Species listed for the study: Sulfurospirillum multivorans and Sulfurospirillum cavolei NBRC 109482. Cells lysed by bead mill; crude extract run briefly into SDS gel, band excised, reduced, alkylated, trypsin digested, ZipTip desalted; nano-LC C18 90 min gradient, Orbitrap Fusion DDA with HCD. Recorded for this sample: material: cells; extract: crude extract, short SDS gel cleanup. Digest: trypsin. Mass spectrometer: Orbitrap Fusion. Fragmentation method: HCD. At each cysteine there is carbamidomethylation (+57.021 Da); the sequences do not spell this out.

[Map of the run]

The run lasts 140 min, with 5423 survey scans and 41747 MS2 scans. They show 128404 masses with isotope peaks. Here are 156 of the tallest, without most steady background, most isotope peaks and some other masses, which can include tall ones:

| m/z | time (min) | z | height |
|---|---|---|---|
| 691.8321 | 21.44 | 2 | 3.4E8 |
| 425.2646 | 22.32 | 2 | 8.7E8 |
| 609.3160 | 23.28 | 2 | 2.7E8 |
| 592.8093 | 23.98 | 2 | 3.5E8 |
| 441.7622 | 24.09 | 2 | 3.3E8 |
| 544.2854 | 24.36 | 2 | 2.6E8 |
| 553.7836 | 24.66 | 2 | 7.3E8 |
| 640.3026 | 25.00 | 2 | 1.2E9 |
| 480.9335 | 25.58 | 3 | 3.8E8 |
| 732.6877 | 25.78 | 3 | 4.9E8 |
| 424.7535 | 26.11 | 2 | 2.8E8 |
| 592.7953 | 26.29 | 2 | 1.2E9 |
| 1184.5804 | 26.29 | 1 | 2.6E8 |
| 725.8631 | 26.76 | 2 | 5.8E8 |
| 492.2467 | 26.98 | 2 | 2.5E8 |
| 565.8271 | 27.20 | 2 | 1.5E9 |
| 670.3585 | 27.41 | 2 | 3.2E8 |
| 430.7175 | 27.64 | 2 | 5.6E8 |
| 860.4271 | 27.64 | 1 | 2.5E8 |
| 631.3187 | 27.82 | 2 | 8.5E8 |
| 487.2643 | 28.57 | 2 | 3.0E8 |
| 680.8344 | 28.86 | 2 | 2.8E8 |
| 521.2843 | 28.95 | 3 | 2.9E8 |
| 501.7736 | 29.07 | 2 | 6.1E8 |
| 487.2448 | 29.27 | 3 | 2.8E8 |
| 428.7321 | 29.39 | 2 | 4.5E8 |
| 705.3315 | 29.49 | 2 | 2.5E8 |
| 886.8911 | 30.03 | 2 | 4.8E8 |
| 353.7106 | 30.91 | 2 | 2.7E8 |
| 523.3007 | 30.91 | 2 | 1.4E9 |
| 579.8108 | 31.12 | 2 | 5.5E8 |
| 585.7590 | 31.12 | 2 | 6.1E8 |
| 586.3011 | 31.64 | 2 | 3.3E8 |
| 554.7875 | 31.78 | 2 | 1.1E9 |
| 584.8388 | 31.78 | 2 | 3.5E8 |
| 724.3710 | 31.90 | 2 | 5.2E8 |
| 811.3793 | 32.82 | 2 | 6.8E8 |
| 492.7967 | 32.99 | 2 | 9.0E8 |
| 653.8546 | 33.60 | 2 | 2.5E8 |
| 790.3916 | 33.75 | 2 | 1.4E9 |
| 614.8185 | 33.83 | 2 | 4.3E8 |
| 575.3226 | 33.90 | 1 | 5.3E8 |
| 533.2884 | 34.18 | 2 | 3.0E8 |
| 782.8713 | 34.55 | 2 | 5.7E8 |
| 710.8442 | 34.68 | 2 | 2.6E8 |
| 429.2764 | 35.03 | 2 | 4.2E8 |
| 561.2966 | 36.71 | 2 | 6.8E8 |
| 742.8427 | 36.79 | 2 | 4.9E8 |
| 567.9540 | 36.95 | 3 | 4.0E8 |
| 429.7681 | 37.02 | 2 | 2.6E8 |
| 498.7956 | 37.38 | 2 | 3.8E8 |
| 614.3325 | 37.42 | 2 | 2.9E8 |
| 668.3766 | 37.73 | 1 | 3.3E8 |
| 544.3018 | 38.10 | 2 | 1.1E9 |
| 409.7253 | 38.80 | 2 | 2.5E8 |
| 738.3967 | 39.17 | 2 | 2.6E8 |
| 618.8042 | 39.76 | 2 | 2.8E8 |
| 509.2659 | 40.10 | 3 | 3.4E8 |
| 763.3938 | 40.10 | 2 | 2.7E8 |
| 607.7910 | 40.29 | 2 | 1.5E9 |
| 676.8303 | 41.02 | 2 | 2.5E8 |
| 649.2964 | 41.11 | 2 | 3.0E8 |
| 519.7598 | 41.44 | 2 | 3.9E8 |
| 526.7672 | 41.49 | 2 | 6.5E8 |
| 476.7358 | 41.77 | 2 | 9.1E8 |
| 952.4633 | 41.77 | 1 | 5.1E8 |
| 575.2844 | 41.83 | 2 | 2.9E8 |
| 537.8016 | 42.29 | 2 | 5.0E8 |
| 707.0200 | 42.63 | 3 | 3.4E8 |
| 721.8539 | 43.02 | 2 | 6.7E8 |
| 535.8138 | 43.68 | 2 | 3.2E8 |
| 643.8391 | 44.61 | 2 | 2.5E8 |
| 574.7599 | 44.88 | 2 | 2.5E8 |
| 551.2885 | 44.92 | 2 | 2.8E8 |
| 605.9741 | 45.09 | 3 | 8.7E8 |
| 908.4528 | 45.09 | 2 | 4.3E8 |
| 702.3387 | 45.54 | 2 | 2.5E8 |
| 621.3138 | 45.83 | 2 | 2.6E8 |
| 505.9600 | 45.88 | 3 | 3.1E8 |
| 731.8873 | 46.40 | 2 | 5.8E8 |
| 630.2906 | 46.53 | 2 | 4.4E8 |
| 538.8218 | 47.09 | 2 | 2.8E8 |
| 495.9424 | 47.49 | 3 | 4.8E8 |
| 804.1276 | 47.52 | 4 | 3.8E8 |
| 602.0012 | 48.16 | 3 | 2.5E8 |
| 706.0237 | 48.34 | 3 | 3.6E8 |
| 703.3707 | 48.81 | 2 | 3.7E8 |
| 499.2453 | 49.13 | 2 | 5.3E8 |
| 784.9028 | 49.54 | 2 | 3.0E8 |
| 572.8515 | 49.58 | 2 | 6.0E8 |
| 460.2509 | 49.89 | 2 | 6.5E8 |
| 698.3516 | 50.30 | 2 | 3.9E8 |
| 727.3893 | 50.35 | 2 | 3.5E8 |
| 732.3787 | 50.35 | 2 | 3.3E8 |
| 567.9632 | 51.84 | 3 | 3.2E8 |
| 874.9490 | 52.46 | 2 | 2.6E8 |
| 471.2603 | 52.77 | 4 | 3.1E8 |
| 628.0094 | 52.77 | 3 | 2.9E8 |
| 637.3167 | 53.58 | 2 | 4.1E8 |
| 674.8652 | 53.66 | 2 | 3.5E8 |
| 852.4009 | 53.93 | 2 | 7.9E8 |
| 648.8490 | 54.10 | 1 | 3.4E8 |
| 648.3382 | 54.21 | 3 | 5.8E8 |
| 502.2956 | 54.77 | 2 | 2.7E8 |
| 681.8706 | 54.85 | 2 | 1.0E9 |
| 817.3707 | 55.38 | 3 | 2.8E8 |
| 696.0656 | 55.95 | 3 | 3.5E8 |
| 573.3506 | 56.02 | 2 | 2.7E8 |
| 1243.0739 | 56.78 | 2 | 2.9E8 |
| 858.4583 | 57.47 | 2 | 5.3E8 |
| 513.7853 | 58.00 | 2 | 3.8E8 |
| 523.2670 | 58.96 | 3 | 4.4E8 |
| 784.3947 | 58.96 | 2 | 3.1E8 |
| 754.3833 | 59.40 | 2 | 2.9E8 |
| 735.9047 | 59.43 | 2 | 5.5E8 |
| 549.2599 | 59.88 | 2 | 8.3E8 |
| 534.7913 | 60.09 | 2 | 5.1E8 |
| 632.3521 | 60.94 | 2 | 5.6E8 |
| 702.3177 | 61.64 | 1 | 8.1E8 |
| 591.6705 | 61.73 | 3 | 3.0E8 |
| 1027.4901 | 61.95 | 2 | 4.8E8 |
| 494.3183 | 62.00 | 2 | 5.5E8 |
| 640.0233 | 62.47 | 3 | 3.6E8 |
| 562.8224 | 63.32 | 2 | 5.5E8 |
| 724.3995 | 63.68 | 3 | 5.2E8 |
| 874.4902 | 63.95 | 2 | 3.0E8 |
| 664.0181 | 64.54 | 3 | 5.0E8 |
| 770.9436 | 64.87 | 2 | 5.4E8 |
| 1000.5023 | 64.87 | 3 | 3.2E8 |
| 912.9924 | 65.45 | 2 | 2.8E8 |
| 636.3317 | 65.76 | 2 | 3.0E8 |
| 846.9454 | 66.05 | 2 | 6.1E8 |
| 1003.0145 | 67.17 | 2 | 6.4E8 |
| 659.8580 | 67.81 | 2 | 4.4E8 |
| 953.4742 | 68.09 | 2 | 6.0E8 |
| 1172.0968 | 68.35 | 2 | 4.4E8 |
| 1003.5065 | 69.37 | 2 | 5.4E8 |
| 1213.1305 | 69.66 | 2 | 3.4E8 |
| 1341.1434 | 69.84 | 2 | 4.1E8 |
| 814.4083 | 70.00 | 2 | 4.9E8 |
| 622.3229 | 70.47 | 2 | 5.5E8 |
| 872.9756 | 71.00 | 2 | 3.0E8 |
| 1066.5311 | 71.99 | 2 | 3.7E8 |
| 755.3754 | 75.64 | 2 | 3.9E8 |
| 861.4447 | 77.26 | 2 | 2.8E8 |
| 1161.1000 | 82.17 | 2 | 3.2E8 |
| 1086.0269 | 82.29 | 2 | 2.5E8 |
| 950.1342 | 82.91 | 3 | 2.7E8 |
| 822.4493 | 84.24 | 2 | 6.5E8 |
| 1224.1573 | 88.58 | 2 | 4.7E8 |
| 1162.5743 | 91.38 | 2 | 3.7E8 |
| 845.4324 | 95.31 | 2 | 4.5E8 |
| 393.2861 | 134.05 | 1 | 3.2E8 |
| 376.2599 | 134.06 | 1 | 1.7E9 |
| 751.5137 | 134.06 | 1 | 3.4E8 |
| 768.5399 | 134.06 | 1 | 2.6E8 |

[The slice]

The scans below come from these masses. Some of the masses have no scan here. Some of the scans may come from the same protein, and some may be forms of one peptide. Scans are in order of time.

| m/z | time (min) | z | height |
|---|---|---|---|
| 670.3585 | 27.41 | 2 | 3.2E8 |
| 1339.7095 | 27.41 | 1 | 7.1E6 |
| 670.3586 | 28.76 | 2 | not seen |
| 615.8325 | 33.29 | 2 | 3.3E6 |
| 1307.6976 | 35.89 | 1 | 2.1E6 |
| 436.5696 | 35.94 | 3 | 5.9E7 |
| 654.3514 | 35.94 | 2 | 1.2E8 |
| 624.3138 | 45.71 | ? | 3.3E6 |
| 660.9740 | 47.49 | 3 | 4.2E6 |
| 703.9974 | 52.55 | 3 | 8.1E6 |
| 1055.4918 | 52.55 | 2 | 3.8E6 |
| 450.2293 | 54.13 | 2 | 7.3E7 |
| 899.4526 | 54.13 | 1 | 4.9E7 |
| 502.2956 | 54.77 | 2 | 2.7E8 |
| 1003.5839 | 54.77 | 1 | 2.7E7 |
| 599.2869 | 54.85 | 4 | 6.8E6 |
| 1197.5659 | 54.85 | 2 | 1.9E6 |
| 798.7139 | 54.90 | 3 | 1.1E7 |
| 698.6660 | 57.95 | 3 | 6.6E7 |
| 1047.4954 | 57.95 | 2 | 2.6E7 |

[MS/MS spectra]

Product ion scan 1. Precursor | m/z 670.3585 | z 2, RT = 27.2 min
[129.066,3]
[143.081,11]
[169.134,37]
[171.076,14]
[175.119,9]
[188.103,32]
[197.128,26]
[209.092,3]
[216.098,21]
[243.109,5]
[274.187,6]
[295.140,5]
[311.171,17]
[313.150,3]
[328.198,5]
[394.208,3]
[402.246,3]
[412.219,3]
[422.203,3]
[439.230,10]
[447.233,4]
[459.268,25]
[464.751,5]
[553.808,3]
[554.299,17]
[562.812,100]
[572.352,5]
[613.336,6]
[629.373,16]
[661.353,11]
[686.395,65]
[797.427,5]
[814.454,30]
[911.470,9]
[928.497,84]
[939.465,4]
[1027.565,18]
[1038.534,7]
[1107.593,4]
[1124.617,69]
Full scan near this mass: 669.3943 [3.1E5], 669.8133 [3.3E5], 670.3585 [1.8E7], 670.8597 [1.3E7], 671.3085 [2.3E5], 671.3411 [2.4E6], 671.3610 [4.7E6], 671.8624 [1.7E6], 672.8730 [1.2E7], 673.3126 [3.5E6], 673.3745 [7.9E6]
Annotated peaks:
m/z 169.13: internal-PV-CO
m/z 175.12: y1
m/z 188.10: a2
m/z 197.13: internal-PV
m/z 216.10: b2
m/z 243.11: internal-NQ
m/z 274.19: y2
m/z 295.14: b3-H2O
m/z 311.17: internal-PVN
m/z 313.15: b3
m/z 394.21: b4-H2O
m/z 402.25: y3
m/z 412.22: b4
m/z 439.23: internal-PVNQ
m/z 459.27: y4
m/z 464.75: y9++
m/z 554.30: y11-NH3++
m/z 562.81: y11++
m/z 572.35: y5
m/z 613.34: y12++
m/z 629.37: y6
m/z 661.35: precursor-H2O++
m/z 686.40: y7
m/z 797.43: y8-NH3
m/z 814.45: y8
m/z 911.47: y9-NH3
m/z 928.50: y9
m/z 1027.57: y10
m/z 1107.59: y11-NH3
m/z 1124.62: y11
Call: NTPVNQGGIGQVR (prob. 99%)

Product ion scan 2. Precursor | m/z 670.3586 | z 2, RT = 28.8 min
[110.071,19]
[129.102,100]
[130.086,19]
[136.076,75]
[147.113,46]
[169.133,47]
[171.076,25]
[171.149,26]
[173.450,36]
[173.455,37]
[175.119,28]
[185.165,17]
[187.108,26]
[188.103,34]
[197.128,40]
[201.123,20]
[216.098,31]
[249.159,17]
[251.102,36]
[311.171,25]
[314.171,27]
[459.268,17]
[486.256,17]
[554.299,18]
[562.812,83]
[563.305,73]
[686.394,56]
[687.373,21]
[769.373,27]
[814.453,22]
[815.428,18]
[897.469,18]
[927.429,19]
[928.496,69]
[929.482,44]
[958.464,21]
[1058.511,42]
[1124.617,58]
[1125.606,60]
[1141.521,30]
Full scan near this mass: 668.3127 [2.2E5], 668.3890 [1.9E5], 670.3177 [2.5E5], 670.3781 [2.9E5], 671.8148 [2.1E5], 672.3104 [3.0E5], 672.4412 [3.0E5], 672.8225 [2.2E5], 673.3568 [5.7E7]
The same precursor as scan 1, but 2 min later. Shared peaks include scan 1's b2, y1, y4, y7, y8, y9, y11 and y11++.
Annotated peaks:
m/z 175.12: y1
m/z 188.10: a2
m/z 216.10: b2
m/z 311.17: internal-PVN
m/z 459.27: y4
m/z 554.30: y11-NH3++
m/z 562.81: y11++
m/z 686.39: y7
m/z 814.45: y8
m/z 928.50: y9
m/z 1124.62: y11
Call: NTPVNQGGIGQVR (prob. 99%)

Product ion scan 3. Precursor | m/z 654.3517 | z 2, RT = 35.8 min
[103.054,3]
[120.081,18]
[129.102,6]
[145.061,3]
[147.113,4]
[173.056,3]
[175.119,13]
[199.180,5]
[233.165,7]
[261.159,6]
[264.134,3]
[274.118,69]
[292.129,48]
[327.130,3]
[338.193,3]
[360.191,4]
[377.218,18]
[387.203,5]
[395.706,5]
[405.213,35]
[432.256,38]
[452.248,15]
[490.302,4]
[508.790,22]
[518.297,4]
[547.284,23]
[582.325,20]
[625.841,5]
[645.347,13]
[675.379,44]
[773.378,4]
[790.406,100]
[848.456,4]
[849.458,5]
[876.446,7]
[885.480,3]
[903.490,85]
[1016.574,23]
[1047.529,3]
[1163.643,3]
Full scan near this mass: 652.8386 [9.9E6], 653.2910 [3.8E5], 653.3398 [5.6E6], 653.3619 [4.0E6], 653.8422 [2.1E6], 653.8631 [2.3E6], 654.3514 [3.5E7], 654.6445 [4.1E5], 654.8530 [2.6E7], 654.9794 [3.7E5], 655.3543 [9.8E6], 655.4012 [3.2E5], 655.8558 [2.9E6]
Annotated peaks:
m/z 120.08: Imm-F
m/z 145.06: b2
m/z 173.06: internal-DG
m/z 175.12: y1
m/z 233.17: internal-FL-CO
m/z 261.16: internal-FL
m/z 264.13: a3
m/z 274.12: b3-H2O
m/z 292.13: b3
m/z 338.19: y6++
m/z 377.22: a4
m/z 387.20: b4-H2O
m/z 395.71: y7++
m/z 405.21: b4
m/z 432.26: y4
m/z 452.25: y8++
m/z 490.30: a5
m/z 508.79: y9++
m/z 518.30: b5
m/z 547.28: y5
m/z 582.33: y10++
m/z 625.84: y11++
m/z 645.35: precursor-H2O++
m/z 675.38: y6
m/z 773.38: y7-NH3
m/z 790.41: y7
m/z 848.46: a8
m/z 876.45: b8
m/z 885.48: y8-H2O
m/z 903.49: y8
m/z 1016.57: y9
m/z 1163.64: y10
Call: GSFLIDKDGTVR (prob. 99%)

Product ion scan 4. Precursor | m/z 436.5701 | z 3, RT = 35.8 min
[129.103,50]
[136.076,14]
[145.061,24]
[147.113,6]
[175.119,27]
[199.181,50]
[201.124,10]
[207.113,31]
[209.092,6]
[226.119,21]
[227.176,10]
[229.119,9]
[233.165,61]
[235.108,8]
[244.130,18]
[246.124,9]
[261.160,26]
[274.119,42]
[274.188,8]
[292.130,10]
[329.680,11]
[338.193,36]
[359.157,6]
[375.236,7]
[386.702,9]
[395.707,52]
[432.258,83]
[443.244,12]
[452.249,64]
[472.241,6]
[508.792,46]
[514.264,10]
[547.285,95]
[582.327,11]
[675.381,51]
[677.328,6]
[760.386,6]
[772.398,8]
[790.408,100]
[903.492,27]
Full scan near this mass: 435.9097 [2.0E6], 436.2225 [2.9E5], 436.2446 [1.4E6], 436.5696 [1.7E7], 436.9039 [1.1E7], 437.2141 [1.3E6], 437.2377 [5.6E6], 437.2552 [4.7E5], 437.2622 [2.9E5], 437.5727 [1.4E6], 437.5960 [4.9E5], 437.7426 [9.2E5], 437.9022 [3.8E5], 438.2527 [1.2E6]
The same neutral mass as scan 3, in a different charge state and at about the same time. Recurring here: scan 3's y6, y6++, y7, y7++, y8, y8++, y9++ and y10++.
Annotated peaks:
m/z 145.06: b2
m/z 175.12: y1
m/z 199.18: internal-LI-CO
m/z 201.12: internal-TV
m/z 207.11: internal-SF-CO
m/z 227.18: internal-LI
m/z 229.12: internal-ID
m/z 233.17: internal-FL-CO
m/z 235.11: internal-SF
m/z 244.13: internal-DK
m/z 261.16: internal-FL
m/z 274.12: b3-H2O
m/z 274.19: y2
m/z 292.13: b3
m/z 329.68: y6-NH3++
m/z 338.19: y6++
m/z 359.16: internal-DKD
m/z 375.24: y3
m/z 386.70: y7-H2O++
m/z 395.71: y7++
m/z 432.26: y4
m/z 443.24: y8-H2O++
m/z 452.25: y8++
m/z 472.24: internal-IDKD
m/z 508.79: y9++
m/z 547.29: y5
m/z 582.33: y10++
m/z 675.38: y6
m/z 772.40: y7-H2O
m/z 790.41: y7
m/z 903.49: y8
Call: GSFLIDKDGTVR (prob. 99%)

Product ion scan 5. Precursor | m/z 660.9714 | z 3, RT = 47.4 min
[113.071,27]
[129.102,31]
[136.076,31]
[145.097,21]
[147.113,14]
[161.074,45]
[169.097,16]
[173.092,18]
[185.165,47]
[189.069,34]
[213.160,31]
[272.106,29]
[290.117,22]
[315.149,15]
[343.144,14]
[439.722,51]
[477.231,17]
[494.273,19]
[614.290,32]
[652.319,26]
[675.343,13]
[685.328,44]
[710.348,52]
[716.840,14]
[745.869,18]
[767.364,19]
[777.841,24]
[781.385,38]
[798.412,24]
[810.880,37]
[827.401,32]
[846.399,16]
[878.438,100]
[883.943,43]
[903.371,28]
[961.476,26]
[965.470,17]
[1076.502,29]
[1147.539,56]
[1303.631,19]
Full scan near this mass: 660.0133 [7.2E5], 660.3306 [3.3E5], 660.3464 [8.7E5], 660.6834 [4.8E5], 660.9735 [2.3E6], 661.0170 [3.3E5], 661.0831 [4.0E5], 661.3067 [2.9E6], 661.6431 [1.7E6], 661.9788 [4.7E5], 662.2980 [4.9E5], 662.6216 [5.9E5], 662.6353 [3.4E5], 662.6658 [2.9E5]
Annotated peaks:
m/z 129.10: y1-H2O
m/z 136.08: Imm-Y
m/z 147.11: y1
m/z 161.07: a2
m/z 173.09: y3-H2O++
m/z 189.07: b2
m/z 272.11: b3-H2O
m/z 290.12: b3
m/z 343.14: b4-H2O
m/z 477.23: y4
m/z 614.29: y5
m/z 652.32: y12++
m/z 685.33: y6
m/z 716.84: y13++
m/z 767.36: y14++
m/z 781.39: y7-NH3
m/z 798.41: y7
m/z 810.88: y15++
m/z 846.40: y16++
m/z 961.48: y8
m/z 1076.50: y9
m/z 1147.54: y10
m/z 1303.63: y12
Call: GMTASTEGVADYLAHNSEK (prob. 99%)
Likely interfering peptide: VAGETNTDDLSPASEAFTR (3+, m/z 660.98): y4 494.27, y6 710.35, y8 878.44, b9 903.37, y9 965.47

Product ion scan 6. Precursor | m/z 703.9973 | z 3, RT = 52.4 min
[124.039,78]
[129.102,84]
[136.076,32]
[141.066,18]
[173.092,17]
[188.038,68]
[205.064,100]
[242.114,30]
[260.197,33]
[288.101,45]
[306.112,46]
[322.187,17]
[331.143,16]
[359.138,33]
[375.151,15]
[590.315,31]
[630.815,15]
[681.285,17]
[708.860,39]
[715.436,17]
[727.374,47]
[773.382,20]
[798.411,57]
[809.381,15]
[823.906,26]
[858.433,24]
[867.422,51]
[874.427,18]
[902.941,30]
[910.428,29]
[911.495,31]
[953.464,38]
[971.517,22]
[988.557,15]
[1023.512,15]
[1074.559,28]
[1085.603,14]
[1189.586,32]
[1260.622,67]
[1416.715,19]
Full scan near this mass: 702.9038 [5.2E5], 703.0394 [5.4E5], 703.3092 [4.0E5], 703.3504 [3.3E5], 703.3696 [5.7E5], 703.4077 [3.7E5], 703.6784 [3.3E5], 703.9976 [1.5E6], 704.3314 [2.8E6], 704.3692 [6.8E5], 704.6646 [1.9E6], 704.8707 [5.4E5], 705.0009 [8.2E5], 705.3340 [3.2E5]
Annotated peaks:
m/z 136.08: Imm-Y
m/z 141.07: b2-CH4SO
m/z 173.09: internal-TA
m/z 205.06: b2
m/z 242.11: b3-CH4SO
m/z 260.20: y2
m/z 288.10: b3-H2O
m/z 306.11: b3
m/z 322.19: internal-LAH
m/z 359.14: b4-H2O
m/z 375.15: internal-STEG
m/z 590.32: y5
m/z 630.82: y11++
m/z 708.86: y13++
m/z 727.37: y6
m/z 773.38: y14++
m/z 798.41: y7
m/z 823.91: y15++
m/z 867.42: y16++
m/z 902.94: y17++
m/z 911.50: y8
m/z 953.46: y18++
m/z 1074.56: y9
m/z 1189.59: y10
m/z 1260.62: y11
m/z 1416.72: y13
Call: GM[Oxidation]TASTEGVADYLAHNSEKL (prob. 99%)

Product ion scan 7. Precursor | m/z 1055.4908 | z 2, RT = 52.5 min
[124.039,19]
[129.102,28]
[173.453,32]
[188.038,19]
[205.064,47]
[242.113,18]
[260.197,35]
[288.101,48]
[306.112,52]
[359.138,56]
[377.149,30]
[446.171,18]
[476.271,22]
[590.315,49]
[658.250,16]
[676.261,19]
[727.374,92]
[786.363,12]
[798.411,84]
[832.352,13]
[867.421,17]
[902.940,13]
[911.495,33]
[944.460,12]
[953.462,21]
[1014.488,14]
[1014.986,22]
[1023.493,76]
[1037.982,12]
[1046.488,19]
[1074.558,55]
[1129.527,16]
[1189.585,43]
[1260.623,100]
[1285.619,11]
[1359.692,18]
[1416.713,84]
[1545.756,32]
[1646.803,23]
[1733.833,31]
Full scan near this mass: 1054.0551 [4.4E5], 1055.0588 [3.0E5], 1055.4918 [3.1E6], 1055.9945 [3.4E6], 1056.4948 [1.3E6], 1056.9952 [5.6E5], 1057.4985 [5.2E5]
Same neutral mass as scan 6, in a different charge state and at about the same time. The peaks in common include scan 6's y8, y9, y10, y11, y13, y16++, y17++ and y18++.
Annotated peaks:
m/z 205.06: b2
m/z 242.11: b3-CH4SO
m/z 260.20: y2
m/z 288.10: b3-H2O
m/z 306.11: b3
m/z 359.14: b4-H2O
m/z 377.15: b4
m/z 446.17: b5-H2O
m/z 476.27: y4
m/z 590.32: y5
m/z 676.26: b7-H2O
m/z 727.37: y6
m/z 786.36: b9-CH4SO
m/z 798.41: y7
m/z 832.35: b9-H2O
m/z 867.42: y16++
m/z 902.94: y17++
m/z 911.50: y8
m/z 944.46: y18-H2O++
m/z 953.46: y18++
m/z 1023.49: precursor-CH4SO++
m/z 1046.49: precursor-H2O++
m/z 1074.56: y9
m/z 1189.59: y10
m/z 1260.62: y11
m/z 1359.69: y12
m/z 1416.71: y13
m/z 1545.76: y14
m/z 1646.80: y15
m/z 1733.83: y16
Call: GM[Oxidation]TASTEGVADYLAHNSEKL (prob. 99%)

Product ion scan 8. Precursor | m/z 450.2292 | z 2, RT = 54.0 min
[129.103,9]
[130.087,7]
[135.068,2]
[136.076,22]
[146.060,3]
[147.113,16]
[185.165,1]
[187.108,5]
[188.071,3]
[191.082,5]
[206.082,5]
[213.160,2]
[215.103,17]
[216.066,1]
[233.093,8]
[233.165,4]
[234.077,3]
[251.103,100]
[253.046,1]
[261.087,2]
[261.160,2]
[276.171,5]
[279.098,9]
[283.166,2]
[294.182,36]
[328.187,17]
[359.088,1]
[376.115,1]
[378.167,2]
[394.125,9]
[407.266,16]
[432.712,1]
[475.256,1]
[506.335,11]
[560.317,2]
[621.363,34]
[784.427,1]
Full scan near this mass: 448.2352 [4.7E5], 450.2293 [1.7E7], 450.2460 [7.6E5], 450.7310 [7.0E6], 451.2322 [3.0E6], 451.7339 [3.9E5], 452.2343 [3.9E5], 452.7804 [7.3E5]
Annotated peaks:
m/z 129.10: y1-H2O
m/z 130.09: y1-NH3
m/z 136.08: Imm-Y
m/z 147.11: y1
m/z 185.17: internal-VL-CO
m/z 187.11: internal-DV-CO
m/z 213.16: internal-VL
m/z 215.10: internal-DV
m/z 233.17: internal-LF-CO
m/z 251.10: a2
m/z 261.09: b2-H2O
m/z 261.16: internal-LF
m/z 276.17: y2-H2O
m/z 279.10: b2
m/z 294.18: y2
m/z 328.19: internal-DVL
m/z 376.12: b3-H2O
m/z 378.17: internal-YDV
m/z 394.13: b3
m/z 407.27: y3
m/z 475.26: internal-DVLF
m/z 506.34: y4
m/z 621.36: y5
m/z 784.43: y6
Call: DYDVLFK (prob. 99%)

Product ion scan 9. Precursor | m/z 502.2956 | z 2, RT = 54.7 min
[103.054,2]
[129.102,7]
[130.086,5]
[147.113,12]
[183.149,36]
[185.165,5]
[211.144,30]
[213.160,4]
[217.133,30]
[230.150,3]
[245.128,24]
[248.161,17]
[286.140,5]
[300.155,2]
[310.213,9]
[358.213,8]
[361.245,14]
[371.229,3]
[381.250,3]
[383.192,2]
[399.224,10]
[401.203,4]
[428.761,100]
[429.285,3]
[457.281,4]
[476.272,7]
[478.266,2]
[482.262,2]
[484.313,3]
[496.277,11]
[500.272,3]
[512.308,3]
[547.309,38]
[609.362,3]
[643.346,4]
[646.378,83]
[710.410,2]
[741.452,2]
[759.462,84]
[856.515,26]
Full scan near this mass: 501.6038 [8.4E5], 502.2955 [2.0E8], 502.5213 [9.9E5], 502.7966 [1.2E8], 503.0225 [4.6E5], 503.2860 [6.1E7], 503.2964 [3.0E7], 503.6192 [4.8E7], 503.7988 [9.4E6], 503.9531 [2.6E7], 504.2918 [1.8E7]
Annotated peaks:
m/z 129.10: y1-H2O
m/z 130.09: y1-NH3
m/z 147.11: y1
m/z 183.15: internal-PL-CO
m/z 185.17: internal-LV-CO
m/z 211.14: internal-PL
m/z 213.16: internal-LV
m/z 217.13: a2
m/z 230.15: y2-H2O
m/z 245.13: b2
m/z 248.16: y2
m/z 286.14: internal-VAD
m/z 300.16: internal-ADI
m/z 310.21: internal-PLV
m/z 358.21: b3
m/z 361.25: y3
m/z 371.23: y7-H2O++
m/z 381.25: internal-PLVA
m/z 399.22: internal-LVAD
m/z 401.20: internal-ADIT
m/z 428.76: y8++
m/z 429.29: a4
m/z 457.28: b4
m/z 476.27: y4
m/z 496.28: internal-PLVAD
m/z 547.31: y5
m/z 609.36: internal-PLVADI
m/z 643.35: b6
m/z 646.38: y6
m/z 741.45: y7-H2O
m/z 759.46: y7
m/z 856.52: y8
Call: FPLVADITK (prob. 99%)

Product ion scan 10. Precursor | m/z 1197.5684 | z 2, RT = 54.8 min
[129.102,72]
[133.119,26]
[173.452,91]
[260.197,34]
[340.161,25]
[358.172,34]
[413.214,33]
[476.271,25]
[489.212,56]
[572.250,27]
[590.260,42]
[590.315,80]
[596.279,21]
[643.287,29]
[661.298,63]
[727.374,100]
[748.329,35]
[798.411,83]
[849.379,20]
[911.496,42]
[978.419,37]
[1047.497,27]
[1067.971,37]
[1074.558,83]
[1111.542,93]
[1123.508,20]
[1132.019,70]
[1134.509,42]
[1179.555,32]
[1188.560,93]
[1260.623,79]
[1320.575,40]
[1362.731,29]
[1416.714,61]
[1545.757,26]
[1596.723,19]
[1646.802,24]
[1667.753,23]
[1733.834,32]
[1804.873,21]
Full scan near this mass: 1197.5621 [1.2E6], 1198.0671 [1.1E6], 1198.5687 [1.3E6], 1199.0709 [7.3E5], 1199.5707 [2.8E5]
Against scan 6, this peptide measures about 284.15 Da heavier. Shared peaks include that scan's y2, y5, y6, y7, y8, y9, y11 and y13. Shifted by that mass: scan 6's b2 to 489.21 (b5 here), b3 to 590.26 (b6 here).
Annotated peaks:
m/z 260.20: y2
m/z 340.16: b4-H2O
m/z 358.17: b4
m/z 476.27: y4
m/z 489.21: b5
m/z 572.25: b6-H2O
m/z 590.26: b6
m/z 590.32: y5
m/z 643.29: b7-H2O
m/z 661.30: b7
m/z 727.37: y6
m/z 748.33: b8
m/z 798.41: y7
m/z 849.38: b9
m/z 911.50: y8
m/z 978.42: b10
m/z 1047.50: y20++
m/z 1067.97: b21++
m/z 1074.56: y9
m/z 1111.54: y21++
m/z 1123.51: b22-NH3++
m/z 1132.02: b22++
m/z 1134.51: b12
m/z 1188.56: precursor-H2O++
m/z 1260.62: y11
m/z 1320.58: b14
m/z 1416.71: y13
m/z 1545.76: y14
m/z 1596.72: b16
m/z 1646.80: y15
m/z 1667.75: b17
m/z 1733.83: y16
m/z 1804.87: y17
Call: GDKGMTASTEGVADYLAHNSEKL (prob. 99%)

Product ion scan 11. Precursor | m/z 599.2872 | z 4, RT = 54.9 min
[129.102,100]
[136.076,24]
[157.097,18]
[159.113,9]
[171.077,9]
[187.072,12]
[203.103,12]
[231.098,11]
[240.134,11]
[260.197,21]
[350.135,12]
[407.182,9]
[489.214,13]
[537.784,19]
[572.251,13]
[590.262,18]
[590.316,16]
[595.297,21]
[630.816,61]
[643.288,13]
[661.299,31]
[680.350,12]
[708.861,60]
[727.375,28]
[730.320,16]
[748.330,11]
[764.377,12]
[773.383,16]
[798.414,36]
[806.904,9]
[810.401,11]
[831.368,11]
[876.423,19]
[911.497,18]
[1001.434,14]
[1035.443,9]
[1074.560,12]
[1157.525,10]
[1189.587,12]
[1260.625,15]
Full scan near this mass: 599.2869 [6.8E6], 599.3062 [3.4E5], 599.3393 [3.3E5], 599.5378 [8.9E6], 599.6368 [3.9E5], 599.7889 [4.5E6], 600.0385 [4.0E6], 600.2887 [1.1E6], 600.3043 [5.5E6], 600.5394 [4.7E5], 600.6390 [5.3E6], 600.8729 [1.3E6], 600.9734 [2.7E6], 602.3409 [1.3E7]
The same neutral mass as scan 10, in a different charge state and at about the same time. Recurring here: that scan's b8, y2, y5, y6, y7, y8, y9 and y11.
Annotated peaks:
m/z 129.10: internal-GV-CO
m/z 136.08: Imm-Y
m/z 157.10: internal-GV
m/z 171.08: b4-NH3++
m/z 187.07: internal-EG
m/z 203.10: internal-TE-CO
m/z 231.10: internal-TE
m/z 260.20: y2
m/z 350.14: internal-ADY
m/z 489.21: b5
m/z 537.78: y9++
m/z 572.25: b6-H2O
m/z 590.26: b6
m/z 590.32: y5
m/z 595.30: y10++
m/z 630.82: y11++
m/z 643.29: b7-H2O
m/z 661.30: b7
m/z 680.35: y12++
m/z 708.86: y13++
m/z 727.38: y6
m/z 730.32: b8-H2O
m/z 748.33: b8
m/z 764.38: y14-H2O++
m/z 773.38: y14++
m/z 798.41: y7
m/z 831.37: b9-H2O
m/z 911.50: y8
m/z 1035.44: b11
m/z 1074.56: y9
m/z 1189.59: y10
m/z 1260.63: y11
Call: GDKGMTASTEGVADYLAHNSEKL (prob. 99%)

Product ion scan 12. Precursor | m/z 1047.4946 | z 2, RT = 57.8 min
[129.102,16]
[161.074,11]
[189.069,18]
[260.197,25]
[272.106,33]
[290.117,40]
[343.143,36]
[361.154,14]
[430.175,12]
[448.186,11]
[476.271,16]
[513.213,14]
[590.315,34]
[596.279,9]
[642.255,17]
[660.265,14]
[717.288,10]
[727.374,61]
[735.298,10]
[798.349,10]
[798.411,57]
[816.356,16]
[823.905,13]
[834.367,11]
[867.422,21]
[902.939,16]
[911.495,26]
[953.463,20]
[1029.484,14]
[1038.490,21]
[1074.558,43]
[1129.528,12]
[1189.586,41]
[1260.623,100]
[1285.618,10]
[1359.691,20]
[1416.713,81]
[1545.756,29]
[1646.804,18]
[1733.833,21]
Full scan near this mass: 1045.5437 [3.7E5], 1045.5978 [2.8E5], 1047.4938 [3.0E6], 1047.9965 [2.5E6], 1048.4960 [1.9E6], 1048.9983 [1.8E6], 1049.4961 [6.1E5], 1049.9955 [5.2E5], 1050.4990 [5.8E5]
Against scan 7, this peptide measures about 15.99 Da lighter. Shared peaks include scan 7's y12, y13, y14, y15, y16, y16++, y17++ and y18++. Shifted by that mass: that scan's b2 to 189.07, b3 to 290.12, b4 to 361.15.
Annotated peaks:
m/z 161.07: a2
m/z 189.07: b2
m/z 260.20: y2
m/z 272.11: b3-H2O
m/z 290.12: b3
m/z 343.14: b4-H2O
m/z 361.15: b4
m/z 430.18: b5-H2O
m/z 448.19: b5
m/z 476.27: y4
m/z 590.32: y5
m/z 660.27: b7-H2O
m/z 717.29: b8-H2O
m/z 727.37: y6
m/z 735.30: b8
m/z 798.41: y7
m/z 816.36: b9-H2O
m/z 823.91: y15++
m/z 834.37: b9
m/z 867.42: y16++
m/z 902.94: y17++
m/z 911.50: y8
m/z 953.46: y18++
m/z 1038.49: precursor-H2O++
m/z 1074.56: y9
m/z 1189.59: y10
m/z 1260.62: y11
m/z 1359.69: y12
m/z 1416.71: y13
m/z 1545.76: y14
m/z 1646.80: y15
m/z 1733.83: y16
Call: GMTASTEGVADYLAHNSEKL (prob. 99%)

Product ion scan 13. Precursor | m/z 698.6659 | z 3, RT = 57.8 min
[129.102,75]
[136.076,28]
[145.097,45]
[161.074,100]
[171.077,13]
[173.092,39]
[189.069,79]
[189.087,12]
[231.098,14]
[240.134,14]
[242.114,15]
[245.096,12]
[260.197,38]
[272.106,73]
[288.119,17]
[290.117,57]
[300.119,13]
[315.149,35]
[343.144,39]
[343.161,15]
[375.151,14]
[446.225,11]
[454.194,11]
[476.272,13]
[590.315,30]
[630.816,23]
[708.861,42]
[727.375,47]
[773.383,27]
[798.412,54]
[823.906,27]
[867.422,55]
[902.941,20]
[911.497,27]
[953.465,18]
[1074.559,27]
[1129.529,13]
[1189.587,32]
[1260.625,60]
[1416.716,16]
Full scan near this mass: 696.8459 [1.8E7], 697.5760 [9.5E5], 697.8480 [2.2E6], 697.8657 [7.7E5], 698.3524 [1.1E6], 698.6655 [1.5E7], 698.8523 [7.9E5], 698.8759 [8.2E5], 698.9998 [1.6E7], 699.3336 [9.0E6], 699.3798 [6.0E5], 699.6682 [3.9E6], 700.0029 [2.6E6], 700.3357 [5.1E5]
Same neutral mass as scan 12, at another charge and at about the same time. Shared peaks include scan 12's y9, y10, y11, y13, y15++, y16++, y17++ and y18++.
Annotated peaks:
m/z 136.08: Imm-Y
m/z 145.10: internal-TA-CO
m/z 161.07: a2
m/z 171.08: internal-ST-H2O
m/z 173.09: internal-TA
m/z 189.07: b2
m/z 189.09: internal-ST
m/z 231.10: internal-TE
m/z 260.20: y2
m/z 272.11: b3-H2O
m/z 288.12: internal-TEG
m/z 290.12: b3
m/z 343.14: b4-H2O
m/z 343.16: internal-GVAD
m/z 375.15: internal-STEG
m/z 476.27: y4
m/z 590.32: y5
m/z 630.82: y11++
m/z 708.86: y13++
m/z 727.38: y6
m/z 773.38: y14++
m/z 798.41: y7
m/z 823.91: y15++
m/z 867.42: y16++
m/z 902.94: y17++
m/z 911.50: y8
m/z 953.47: y18++
m/z 1074.56: y9
m/z 1189.59: y10
m/z 1260.63: y11
m/z 1416.72: y13
Call: GMTASTEGVADYLAHNSEKL (prob. 99%)

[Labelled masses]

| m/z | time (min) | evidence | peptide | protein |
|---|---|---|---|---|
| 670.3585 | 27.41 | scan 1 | NTPVNQGGIGQVR | 26 kDa antigen (A0AA86DX45) |
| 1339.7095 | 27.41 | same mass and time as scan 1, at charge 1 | NTPVNQGGIGQVR | 26 kDa antigen (A0AA86DX45) |
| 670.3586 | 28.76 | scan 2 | NTPVNQGGIGQVR | 26 kDa antigen (A0AA86DX45) |
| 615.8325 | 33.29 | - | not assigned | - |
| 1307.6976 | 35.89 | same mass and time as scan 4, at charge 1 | GSFLIDKDGTVR | 26 kDa antigen (A0AA86DX45) |
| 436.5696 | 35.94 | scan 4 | GSFLIDKDGTVR | 26 kDa antigen (A0AA86DX45) |
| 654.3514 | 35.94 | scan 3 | GSFLIDKDGTVR | 26 kDa antigen (A0AA86DX45) |
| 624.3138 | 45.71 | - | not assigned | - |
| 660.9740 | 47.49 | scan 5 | GMTASTEGVADYLAHNSEK | 26 kDa antigen (A0AA86DX45) |
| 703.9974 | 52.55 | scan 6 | GM[Oxidation]TASTEGVADYLAHNSEKL | 26 kDa antigen (A0AA86DX45) |
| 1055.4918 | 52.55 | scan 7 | GM[Oxidation]TASTEGVADYLAHNSEKL | 26 kDa antigen (A0AA86DX45) |
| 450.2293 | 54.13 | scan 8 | DYDVLFK | 26 kDa antigen (A0AA86DX45) |
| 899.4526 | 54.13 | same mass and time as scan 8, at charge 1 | DYDVLFK | 26 kDa antigen (A0AA86DX45) |
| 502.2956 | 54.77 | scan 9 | FPLVADITK | 26 kDa antigen (A0AA86DX45) |
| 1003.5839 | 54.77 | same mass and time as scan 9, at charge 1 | FPLVADITK | 26 kDa antigen (A0AA86DX45) |
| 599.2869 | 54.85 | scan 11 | GDKGMTASTEGVADYLAHNSEKL | 26 kDa antigen (A0AA86DX45) |
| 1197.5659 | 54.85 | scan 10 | GDKGMTASTEGVADYLAHNSEKL | 26 kDa antigen (A0AA86DX45) |
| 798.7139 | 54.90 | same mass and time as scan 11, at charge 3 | GDKGMTASTEGVADYLAHNSEKL | 26 kDa antigen (A0AA86DX45) |
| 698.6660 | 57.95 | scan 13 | GMTASTEGVADYLAHNSEKL | 26 kDa antigen (A0AA86DX45) |
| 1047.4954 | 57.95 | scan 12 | GMTASTEGVADYLAHNSEKL | 26 kDa antigen (A0AA86DX45) |

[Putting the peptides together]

- Scans 1, 2, 3, 4, 5, 6, 7, 8, 9, 10, 11, 12 and 13: 7 peptides of 26 kDa antigen (SMUL_0301, A0AA86DX45). These scans cover residues 86-107, 112-118, 125-136 and 176-198 of its 198 residues.